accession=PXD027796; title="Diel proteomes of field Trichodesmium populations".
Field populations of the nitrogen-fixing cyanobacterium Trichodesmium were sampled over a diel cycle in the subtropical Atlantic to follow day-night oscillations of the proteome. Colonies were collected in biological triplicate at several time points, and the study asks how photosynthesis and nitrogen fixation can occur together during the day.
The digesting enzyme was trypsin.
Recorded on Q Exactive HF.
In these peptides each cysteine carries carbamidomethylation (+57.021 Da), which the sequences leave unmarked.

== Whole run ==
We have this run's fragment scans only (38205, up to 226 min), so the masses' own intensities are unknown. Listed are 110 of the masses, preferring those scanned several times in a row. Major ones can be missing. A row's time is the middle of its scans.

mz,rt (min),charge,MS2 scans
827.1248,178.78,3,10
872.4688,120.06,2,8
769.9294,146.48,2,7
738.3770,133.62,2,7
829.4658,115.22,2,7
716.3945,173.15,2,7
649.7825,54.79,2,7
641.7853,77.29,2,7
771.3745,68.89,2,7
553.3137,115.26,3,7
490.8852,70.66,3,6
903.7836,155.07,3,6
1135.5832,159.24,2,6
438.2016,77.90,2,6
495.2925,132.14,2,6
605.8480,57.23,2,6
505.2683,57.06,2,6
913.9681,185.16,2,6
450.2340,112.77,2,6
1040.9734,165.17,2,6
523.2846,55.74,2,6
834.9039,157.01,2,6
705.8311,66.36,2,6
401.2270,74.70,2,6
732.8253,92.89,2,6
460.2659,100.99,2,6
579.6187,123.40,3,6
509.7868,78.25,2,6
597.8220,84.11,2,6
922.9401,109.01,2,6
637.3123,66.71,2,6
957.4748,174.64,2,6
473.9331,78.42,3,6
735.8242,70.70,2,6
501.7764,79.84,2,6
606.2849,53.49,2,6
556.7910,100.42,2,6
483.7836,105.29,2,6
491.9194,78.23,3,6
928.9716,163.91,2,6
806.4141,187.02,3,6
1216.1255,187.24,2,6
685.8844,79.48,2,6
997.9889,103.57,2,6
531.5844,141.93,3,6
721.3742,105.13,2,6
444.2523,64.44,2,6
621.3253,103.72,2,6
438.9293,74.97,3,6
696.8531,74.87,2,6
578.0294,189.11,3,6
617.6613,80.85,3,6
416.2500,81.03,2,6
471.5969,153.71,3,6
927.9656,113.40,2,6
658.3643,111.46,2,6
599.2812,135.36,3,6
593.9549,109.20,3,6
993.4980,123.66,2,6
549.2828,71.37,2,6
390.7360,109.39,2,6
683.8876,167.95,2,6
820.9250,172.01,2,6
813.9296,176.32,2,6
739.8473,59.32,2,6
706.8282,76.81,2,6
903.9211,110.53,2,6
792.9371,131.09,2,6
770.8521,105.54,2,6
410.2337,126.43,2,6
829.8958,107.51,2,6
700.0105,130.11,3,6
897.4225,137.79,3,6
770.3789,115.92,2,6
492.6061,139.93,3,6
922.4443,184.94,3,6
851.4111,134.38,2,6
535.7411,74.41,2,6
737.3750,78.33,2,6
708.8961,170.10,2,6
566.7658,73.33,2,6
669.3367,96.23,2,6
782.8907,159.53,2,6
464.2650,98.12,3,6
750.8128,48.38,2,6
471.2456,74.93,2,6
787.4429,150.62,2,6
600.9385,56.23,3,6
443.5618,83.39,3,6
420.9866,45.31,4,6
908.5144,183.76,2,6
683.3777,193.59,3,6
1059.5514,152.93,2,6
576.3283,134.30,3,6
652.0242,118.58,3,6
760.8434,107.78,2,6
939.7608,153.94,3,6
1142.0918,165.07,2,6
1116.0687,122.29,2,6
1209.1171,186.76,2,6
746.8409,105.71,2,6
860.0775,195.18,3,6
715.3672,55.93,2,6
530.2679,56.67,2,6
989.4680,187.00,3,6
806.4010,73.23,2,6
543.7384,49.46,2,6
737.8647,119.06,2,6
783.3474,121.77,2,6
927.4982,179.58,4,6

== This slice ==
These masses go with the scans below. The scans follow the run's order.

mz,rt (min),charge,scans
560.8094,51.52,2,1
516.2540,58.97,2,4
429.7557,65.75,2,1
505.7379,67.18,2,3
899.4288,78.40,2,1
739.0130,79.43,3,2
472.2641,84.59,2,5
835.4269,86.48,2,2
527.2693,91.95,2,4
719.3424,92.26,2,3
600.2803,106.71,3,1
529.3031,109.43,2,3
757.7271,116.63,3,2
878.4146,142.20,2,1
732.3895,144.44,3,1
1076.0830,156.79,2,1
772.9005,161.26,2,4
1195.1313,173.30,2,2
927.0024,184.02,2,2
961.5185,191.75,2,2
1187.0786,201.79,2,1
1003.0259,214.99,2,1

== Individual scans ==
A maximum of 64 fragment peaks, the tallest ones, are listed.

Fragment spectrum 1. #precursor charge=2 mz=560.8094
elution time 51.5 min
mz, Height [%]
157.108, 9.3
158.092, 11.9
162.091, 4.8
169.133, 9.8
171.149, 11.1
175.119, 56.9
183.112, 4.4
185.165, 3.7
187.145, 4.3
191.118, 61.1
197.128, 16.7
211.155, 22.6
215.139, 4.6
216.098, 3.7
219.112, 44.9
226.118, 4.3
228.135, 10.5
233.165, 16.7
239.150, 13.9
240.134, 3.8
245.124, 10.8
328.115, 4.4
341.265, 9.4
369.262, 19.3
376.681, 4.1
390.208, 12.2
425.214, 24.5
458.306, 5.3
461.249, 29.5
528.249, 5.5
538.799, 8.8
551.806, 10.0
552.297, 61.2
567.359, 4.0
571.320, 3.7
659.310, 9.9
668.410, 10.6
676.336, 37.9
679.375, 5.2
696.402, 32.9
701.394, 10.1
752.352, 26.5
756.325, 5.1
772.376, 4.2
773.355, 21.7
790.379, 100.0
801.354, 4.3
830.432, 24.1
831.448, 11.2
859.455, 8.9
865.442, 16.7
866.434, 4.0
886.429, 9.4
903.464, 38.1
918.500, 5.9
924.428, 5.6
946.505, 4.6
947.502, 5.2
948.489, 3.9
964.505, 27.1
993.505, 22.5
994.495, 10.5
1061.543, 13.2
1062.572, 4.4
Best candidate: RVLPTEYSR
Confidence: 99%
Not ruled out: -
Annotation:
mz,ion
157.108,y1-18
158.092,y1-17
175.119,y1
239.150,b2-17
245.124,y2-17
341.265,a3
369.262,b3
376.681,y6^2+
425.214,y3
551.806,precursor-18^2+
552.297,precursor-17^2+
567.359,b5
668.410,a6
679.375,b6-17
696.402,b6
752.352,y6
859.455,b7
865.442,y7
918.500,a8
946.505,b8
947.502,b8 iso1
964.505,y8

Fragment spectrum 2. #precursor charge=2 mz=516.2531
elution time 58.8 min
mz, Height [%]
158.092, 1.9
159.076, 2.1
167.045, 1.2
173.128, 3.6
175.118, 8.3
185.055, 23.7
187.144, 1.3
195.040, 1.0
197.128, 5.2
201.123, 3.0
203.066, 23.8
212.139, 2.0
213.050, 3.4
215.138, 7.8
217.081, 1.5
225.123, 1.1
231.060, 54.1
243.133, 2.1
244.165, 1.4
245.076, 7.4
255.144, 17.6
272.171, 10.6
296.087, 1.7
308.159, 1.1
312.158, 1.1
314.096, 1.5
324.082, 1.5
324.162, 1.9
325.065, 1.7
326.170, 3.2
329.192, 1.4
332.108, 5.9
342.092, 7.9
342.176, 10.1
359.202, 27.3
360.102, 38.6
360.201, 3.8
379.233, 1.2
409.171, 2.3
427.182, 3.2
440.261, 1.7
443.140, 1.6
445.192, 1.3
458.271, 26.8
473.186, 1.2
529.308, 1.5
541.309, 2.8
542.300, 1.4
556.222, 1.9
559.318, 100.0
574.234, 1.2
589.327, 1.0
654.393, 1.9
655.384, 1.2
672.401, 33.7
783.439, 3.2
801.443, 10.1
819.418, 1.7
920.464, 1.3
Best candidate: DN[+0.9840]EITVSPR
Confidence: 95%
Not ruled out: -
Annotation:
mz,ion
158.092,y1-17
173.128,TV-28 internal
175.118,y1
187.144,IT-28 internal
197.128,IT-18 internal
201.123,TV internal
203.066,a2
213.050,b2-18
215.138,IT internal
217.081,N[+0.9840]E-28 internal
225.123,EI-18 internal
231.060,b2
243.133,EI internal
245.076,N[+0.9840]E internal
255.144,y2-17
272.171,y2
332.108,a3
342.092,b3-18
342.176,y3-17
359.202,y3
360.102,b3
440.261,y4-18
445.192,a4
458.271,y4
473.186,b4
541.309,y5-18
556.222,b5-18
559.318,y5
574.234,b5
654.393,y6-18
672.401,y6
783.439,y7-18
801.443,y7

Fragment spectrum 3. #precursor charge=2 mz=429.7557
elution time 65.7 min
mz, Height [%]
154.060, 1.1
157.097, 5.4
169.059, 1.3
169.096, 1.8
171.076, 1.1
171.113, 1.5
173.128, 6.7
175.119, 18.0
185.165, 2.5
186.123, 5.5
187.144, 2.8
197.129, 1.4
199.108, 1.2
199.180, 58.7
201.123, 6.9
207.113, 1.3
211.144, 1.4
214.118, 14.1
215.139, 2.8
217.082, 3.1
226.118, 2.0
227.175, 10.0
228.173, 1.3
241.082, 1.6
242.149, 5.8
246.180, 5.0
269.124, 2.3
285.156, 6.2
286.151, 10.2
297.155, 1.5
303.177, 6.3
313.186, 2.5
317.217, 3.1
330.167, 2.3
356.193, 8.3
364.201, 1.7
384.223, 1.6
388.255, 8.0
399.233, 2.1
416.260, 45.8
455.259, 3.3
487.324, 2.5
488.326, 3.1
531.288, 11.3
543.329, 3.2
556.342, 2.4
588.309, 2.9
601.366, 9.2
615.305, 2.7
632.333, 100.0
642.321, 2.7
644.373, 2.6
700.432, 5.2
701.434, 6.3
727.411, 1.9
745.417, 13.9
Best candidate: LITDIQR
Confidence: 98%
Not ruled out: -
Annotation:
mz,ion
175.119,y1
187.144,IT-28 internal
197.129,IT-18 internal
199.180,a2
215.139,IT internal
217.082,TD internal
227.175,b2
242.149,IQ internal
286.151,y2-17
303.177,y2
330.167,ITD internal
399.233,y3-17
416.260,y3
531.288,y4
615.305,y5-17
632.333,y5
727.411,y6-18
745.417,y6

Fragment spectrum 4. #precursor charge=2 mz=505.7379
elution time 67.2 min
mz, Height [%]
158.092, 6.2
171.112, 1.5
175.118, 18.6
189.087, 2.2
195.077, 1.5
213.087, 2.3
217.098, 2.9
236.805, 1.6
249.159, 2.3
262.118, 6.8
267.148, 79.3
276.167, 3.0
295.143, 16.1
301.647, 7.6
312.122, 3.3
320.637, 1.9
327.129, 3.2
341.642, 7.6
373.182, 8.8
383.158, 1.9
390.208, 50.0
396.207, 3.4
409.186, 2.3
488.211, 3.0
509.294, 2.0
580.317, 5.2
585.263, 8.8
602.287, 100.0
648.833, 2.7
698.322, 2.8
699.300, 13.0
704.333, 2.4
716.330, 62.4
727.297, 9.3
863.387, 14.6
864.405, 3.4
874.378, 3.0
Best candidate: FFNPDNSR[+14.0157]
Confidence: 70%
Not ruled out: -
Annotation:
mz,ion
213.087,PD internal
262.118,FN internal
267.148,a2
276.167,y2
295.143,b2
301.647,y5^2+
327.129,NPD internal
373.182,y3-17
390.208,y3
409.186,b3
488.211,y4-17
585.263,y5-17
602.287,y5
698.322,y6-18
699.300,y6-17
716.330,y6

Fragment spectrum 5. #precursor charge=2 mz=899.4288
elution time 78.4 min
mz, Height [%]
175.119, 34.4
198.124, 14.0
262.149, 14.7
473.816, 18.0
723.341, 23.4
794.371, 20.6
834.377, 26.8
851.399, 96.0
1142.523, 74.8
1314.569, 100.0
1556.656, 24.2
Best candidate: KLNQGDYQGAANEFSR
Confidence: 99%
Not ruled out: -
Annotation:
mz,ion
175.119,y1
262.149,y2
723.341,y6
794.371,y7
834.377,y8-17
851.399,y8
1142.523,y10
1314.569,y12
1556.656,y14

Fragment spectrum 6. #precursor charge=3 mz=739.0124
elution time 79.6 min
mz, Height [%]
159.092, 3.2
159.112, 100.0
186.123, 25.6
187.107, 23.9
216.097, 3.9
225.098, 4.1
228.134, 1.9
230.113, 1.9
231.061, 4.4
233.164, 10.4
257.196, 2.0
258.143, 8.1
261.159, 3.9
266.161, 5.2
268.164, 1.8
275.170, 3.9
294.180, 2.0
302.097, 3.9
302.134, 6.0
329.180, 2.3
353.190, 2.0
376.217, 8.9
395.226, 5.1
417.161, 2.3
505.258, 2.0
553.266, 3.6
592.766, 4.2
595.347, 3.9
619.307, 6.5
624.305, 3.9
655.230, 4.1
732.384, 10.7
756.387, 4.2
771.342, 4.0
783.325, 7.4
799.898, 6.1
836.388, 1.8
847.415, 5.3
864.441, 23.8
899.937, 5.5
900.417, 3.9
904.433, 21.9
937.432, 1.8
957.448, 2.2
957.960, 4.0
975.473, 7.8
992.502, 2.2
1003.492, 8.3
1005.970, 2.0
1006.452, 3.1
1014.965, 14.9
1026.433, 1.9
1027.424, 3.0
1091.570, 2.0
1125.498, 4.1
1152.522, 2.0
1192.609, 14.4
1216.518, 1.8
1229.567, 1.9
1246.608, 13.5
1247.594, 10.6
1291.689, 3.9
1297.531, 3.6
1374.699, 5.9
Best candidate: SVDDAESHKGWVGDINETQK
Confidence: 99%
Not ruled out: -
Annotation:
mz,ion
159.092,imm. W
159.112,a2
186.123,KG internal
187.107,b2
225.098,SH internal
228.134,IN internal
230.113,TQ internal
231.061,DD internal
258.143,y2-17
266.161,HK internal
275.170,y2
302.097,DDA internal
302.134,b3
353.190,SHK internal
376.217,y3
417.161,b4
505.258,y4
619.307,y5
732.384,y6
756.387,y13^2+
799.898,y14^2+
847.415,y7
899.937,y16^2+
904.433,y8
957.448,y17^2+
1006.452,y18-17^2+
1014.965,y18^2+
1229.567,y11-17
1246.608,y11
1374.699,y12

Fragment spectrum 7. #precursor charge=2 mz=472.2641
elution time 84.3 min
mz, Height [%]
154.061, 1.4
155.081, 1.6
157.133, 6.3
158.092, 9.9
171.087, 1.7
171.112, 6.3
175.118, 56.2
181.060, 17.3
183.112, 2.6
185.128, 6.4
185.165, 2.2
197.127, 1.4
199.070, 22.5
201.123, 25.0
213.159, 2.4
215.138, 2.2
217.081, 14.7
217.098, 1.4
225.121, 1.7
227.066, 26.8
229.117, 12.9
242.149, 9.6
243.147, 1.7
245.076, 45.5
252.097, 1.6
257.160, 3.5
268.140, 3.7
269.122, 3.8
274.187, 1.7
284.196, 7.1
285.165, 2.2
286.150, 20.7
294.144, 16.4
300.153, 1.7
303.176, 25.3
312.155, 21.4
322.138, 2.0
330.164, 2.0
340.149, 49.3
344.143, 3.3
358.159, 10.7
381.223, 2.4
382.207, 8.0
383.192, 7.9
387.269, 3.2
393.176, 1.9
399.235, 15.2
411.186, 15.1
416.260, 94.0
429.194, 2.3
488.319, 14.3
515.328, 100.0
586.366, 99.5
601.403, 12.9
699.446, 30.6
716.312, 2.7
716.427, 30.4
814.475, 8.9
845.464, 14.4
Best candidate: unidentified

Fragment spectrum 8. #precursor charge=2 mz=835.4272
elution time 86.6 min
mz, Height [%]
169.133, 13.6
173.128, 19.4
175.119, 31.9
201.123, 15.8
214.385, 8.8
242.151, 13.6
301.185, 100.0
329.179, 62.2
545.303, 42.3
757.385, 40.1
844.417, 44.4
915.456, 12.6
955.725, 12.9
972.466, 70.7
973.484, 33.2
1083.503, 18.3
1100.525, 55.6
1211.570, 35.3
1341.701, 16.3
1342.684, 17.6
Best candidate: SLQLQQGASPDAEAVR
Confidence: 99%
Not ruled out: -
Annotation:
mz,ion
173.128,a2
175.119,y1
201.123,b2
242.151,LQ internal
301.185,a3
329.179,b3
545.303,y5
757.385,y7
844.417,y8
915.456,y9
972.466,y10
1083.503,y11-17
1100.525,y11
1211.570,y12-17
1341.701,y13

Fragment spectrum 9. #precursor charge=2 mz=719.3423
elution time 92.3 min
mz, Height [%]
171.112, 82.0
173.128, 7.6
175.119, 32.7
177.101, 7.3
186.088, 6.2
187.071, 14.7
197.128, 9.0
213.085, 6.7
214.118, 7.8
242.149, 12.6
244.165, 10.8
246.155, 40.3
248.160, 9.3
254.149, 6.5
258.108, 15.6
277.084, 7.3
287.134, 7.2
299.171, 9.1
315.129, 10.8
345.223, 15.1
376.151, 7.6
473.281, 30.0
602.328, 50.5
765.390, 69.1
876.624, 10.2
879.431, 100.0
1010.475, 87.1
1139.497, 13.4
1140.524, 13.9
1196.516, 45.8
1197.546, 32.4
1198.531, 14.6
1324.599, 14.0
Best candidate: LGAGEMNYEQVAR
Confidence: 99%
Not ruled out: -
Annotation:
mz,ion
171.112,b2
175.119,y1
186.088,GAG internal
187.071,GE internal
242.149,b3
246.155,y2
258.108,EQ internal
299.171,b4
315.129,GAGE internal
345.223,y3
473.281,y4
602.328,y5
765.390,y6
879.431,y7
1010.475,y8
1139.497,y9
1196.516,y10
1324.599,y12

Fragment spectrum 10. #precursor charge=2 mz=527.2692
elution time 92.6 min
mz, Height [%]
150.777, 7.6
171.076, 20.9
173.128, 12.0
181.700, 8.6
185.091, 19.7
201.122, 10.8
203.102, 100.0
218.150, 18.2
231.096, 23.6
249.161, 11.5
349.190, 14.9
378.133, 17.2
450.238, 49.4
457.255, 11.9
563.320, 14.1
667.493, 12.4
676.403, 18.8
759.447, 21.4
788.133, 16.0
Best candidate: TEM[+15.9949]LLTMAK
Confidence: 99%
Not ruled out: -
Annotation:
mz,ion
201.122,y2-17
203.102,a2
218.150,y2
231.096,b2
349.190,y3
378.133,b3
450.238,y4
563.320,y5
676.403,y6
759.447,y7-64

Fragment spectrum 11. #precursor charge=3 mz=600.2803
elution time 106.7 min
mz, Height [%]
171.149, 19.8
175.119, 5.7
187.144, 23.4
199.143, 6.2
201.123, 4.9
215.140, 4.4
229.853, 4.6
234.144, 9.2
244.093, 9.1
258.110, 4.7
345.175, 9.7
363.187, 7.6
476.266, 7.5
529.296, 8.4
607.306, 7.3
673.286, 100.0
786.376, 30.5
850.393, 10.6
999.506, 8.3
Best candidate: TREGNDLYNEMIESK
Confidence: 99%
Not ruled out: -
Annotation:
mz,ion
234.144,y2
244.093,NE internal
345.175,y3-18
363.187,y3
476.266,y4
607.306,y5
673.286,b6
786.376,b7
850.393,y7

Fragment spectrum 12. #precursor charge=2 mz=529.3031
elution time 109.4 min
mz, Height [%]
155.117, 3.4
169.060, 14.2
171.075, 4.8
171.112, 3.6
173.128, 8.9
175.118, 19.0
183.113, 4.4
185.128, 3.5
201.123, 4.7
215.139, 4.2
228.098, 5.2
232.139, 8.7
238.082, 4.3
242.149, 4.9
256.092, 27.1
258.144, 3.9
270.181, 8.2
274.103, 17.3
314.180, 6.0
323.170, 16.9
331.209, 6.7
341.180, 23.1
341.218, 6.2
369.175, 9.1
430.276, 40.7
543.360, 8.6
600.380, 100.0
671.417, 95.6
Best candidate: EGSLAGIVVGR
Confidence: 99%
Not ruled out: -
Annotation:
mz,ion
169.060,b2-18
171.112,GI internal
173.128,SL-28 internal
175.118,y1
183.113,SL-18 internal
185.128,LA internal
201.123,SL internal
232.139,y2
242.149,LAG internal
256.092,b3-18
258.144,GSL internal
270.181,GIV internal
274.103,b3
314.180,y3-17
331.209,y3
341.218,AGIV internal
369.175,b4-18
430.276,y4
543.360,y5
600.380,y6
671.417,y7

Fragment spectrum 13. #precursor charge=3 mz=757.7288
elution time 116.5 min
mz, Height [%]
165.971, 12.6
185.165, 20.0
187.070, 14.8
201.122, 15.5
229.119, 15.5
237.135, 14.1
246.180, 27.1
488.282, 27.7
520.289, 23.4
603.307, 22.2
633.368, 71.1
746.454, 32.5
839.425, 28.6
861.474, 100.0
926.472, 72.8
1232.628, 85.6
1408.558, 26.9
Best candidate: RVTYIIDAEGNISHVDQNVK
Confidence: 99%
Not ruled out: -
Annotation:
mz,ion
187.070,DA internal
201.122,VT internal
229.119,ID internal
237.135,HV internal
246.180,y2
488.282,y4
520.289,b4
603.307,y5
633.368,b5
746.454,b6
839.425,y7
861.474,b7
926.472,y8
1232.628,b11

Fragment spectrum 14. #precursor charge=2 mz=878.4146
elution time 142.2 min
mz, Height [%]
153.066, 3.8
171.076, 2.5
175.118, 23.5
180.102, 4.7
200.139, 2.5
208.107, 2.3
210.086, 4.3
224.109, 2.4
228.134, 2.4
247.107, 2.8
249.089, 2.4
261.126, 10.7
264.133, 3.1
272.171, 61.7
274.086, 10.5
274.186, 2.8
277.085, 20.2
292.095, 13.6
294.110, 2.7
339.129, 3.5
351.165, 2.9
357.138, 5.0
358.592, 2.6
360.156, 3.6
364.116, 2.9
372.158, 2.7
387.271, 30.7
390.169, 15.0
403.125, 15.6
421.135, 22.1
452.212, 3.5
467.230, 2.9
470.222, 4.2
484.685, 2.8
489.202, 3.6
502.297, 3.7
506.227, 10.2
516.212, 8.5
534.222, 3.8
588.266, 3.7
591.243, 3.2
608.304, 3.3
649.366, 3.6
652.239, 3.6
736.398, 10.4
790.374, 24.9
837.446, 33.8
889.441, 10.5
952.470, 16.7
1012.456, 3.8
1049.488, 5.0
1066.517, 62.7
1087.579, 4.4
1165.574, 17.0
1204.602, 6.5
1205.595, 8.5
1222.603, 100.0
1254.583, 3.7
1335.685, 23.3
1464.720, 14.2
Best candidate: no peptide assigned

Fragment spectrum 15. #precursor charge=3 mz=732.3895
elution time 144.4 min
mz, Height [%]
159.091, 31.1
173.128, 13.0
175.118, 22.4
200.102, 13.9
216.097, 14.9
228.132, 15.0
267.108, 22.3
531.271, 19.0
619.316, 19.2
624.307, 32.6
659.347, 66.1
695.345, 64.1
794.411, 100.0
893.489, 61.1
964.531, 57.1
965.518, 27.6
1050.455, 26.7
Best candidate: EHAPIALGASGVQAVVAQSYAR
Confidence: 90%
Not ruled out: -
Annotation:
mz,ion
175.118,y1
200.102,QA internal
216.097,QS internal
228.132,VQ internal
267.108,b2
619.316,b6
624.307,y5
659.347,y13-18^2+
695.345,y6
794.411,y7
893.489,y8

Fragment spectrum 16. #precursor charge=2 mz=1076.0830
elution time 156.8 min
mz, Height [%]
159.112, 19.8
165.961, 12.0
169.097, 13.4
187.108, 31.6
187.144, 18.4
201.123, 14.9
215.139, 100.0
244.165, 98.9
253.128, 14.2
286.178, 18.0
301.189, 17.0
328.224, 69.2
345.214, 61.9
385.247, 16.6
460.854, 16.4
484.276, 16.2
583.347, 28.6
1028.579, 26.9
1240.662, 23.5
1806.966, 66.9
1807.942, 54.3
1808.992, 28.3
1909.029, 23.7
Best candidate: TLLIGLGENPDREGLLDTPK
Confidence: 90%
Not ruled out: -
Annotation:
mz,ion
187.144,a2
215.139,b2
244.165,y2
328.224,b3
345.214,y3
1028.579,y9
1240.662,y11
1806.966,b17

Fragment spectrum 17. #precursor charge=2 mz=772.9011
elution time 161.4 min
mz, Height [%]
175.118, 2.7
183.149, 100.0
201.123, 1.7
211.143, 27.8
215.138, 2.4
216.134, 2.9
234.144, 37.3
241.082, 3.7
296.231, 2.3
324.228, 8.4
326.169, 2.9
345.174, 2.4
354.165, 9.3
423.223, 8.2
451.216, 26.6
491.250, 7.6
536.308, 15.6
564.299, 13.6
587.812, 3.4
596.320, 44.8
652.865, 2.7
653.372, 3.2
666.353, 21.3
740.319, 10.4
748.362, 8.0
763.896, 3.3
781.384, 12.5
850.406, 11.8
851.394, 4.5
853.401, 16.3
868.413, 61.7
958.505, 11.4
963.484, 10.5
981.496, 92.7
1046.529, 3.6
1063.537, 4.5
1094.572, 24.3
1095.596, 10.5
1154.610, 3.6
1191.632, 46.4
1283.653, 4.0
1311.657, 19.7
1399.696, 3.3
Best candidate: [-17.0265]-QELPILSDRFESK
Confidence: 99%
Not ruled out: -
Annotation:
mz,ion
183.149,LP-28 internal
201.123,LS internal
211.143,LP internal
216.134,y2-18
234.144,y2
241.082,b2
324.228,LPI internal
326.169,a3
345.174,y3-18
354.165,b3
423.223,a4
451.216,b4
491.250,y8^2+
536.308,a5
564.299,b5
587.812,y10-17^2+
596.320,y10^2+
652.865,y11^2+
653.372,y11^2+ iso1
666.353,y5
763.896,precursor-18^2+
781.384,y6
850.406,y7-18
851.394,y7-17
868.413,y7
963.484,y8-18
981.496,y8
1094.572,y9
1191.632,y10
1283.653,a11
1311.657,b11

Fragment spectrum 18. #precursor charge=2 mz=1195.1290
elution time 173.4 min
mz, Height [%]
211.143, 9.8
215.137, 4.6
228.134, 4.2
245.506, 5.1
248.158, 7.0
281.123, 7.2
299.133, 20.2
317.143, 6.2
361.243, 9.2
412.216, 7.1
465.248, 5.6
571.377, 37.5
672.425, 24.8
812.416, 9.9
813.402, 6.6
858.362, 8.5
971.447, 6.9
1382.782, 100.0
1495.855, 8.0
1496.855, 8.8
Best candidate: GGTTIGEDYLPLGNTEVTPIITK
Confidence: 90%
Not ruled out: -
Annotation:
mz,ion
211.143,LP internal
215.137,TI internal
248.158,y2
299.133,b4-18
317.143,b4
361.243,y3
412.216,b5-18
571.377,y5
672.425,y6
1382.782,y13
1495.855,y14
1496.855,y14 iso1

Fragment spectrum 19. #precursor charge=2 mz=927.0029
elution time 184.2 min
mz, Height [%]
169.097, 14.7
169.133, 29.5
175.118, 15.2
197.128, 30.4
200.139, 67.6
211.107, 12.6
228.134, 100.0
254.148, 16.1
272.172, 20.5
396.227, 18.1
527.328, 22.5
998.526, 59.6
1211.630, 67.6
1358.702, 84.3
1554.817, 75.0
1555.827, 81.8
Best candidate: NIAPVFGGVNLEDIAAPR
Confidence: 99%
Not ruled out: -
Annotation:
mz,ion
169.097,AP internal
169.133,PV-28 internal
175.118,y1
197.128,PV internal
200.139,a2
211.107,b2-17
228.134,b2
272.172,y2
396.227,b4
527.328,y5
998.526,y9
1211.630,b12
1358.702,y13
1554.817,y15
1555.827,y15 iso1

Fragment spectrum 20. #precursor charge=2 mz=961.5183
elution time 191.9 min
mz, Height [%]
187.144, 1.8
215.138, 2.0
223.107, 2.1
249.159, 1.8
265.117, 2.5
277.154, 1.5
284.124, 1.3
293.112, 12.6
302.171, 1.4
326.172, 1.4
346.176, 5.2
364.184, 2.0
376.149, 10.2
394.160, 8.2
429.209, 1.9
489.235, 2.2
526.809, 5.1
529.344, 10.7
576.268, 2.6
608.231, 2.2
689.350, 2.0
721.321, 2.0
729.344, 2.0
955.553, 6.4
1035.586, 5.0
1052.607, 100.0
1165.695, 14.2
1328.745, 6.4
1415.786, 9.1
Best candidate: YETLSYLPPLTDLQIR
Confidence: 99%
Not ruled out: -
Annotation:
mz,ion
187.144,TL-28 internal
215.138,TL internal
249.159,YL-28 internal
265.117,a2
277.154,YL internal
293.112,b2
302.171,TLS internal
346.176,LSY-18 internal
364.184,LSY internal
376.149,b3-18
394.160,b3
489.235,b4-18
526.809,y9^2+
529.344,y4
576.268,b5-18
955.553,y8
1035.586,y9-17
1052.607,y9
1165.695,y10
1328.745,y11
1415.786,y12

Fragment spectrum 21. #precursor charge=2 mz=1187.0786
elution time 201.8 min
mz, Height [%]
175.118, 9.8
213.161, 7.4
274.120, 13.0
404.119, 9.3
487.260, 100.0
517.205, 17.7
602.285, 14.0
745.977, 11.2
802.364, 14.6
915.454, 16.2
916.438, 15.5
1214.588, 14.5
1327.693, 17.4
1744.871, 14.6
Best candidate: ICDQISDTIIDAILAQ[+0.9840]DPQSR
Confidence: 90%
Not ruled out: -
Annotation:
mz,ion
175.118,y1
274.120,b2
404.119,CDQ internal
487.260,y4
517.205,b4
602.285,y5
802.364,y7
915.454,y8
1214.588,y11

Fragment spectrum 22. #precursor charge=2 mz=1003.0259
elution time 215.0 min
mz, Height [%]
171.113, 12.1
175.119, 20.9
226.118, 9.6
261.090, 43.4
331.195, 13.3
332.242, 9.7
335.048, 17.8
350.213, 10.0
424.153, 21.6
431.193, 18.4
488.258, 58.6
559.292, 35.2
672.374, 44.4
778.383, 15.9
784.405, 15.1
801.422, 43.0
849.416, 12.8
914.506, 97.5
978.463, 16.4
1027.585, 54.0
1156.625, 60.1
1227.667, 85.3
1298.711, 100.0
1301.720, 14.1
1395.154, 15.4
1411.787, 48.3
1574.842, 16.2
Best candidate: AVMEYLAAEILELAGNAAR
Confidence: 99%
Not ruled out: -
Annotation:
mz,ion
171.113,b2
175.119,y1
261.090,ME internal
424.153,MEY internal
431.193,b4
488.258,y5
559.292,y6
672.374,y7
778.383,b7
784.405,y8-17
801.422,y8
849.416,b8
914.506,y9
978.463,b9
1027.585,y10
1156.625,y11
1227.667,y12
1298.711,y13
1411.787,y14
1574.842,b15

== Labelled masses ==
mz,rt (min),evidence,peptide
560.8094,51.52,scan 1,RVLPTEYSR
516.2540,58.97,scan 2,DN[+0.9840]EITVSPR
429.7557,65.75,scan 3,LITDIQR
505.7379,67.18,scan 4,FFNPDNSR[+14.0157] (uncertain)
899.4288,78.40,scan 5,KLNQGDYQGAANEFSR
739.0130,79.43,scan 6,SVDDAESHKGWVGDINETQK
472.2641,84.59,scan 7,unknown
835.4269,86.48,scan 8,SLQLQQGASPDAEAVR
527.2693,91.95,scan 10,TEM[+15.9949]LLTMAK
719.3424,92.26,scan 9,LGAGEMNYEQVAR
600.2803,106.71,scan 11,TREGNDLYNEMIESK
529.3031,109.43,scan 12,EGSLAGIVVGR
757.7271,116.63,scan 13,RVTYIIDAEGNISHVDQNVK
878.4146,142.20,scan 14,unknown
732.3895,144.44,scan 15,EHAPIALGASGVQAVVAQSYAR
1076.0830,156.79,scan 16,TLLIGLGENPDREGLLDTPK
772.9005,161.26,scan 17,[-17.0265]-QELPILSDRFESK
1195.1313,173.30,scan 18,GGTTIGEDYLPLGNTEVTPIITK
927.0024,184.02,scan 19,NIAPVFGGVNLEDIAAPR
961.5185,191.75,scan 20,YETLSYLPPLTDLQIR
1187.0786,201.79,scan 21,ICDQISDTIIDAILAQ[+0.9840]DPQSR
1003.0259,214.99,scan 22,AVMEYLAAEILELAGNAAR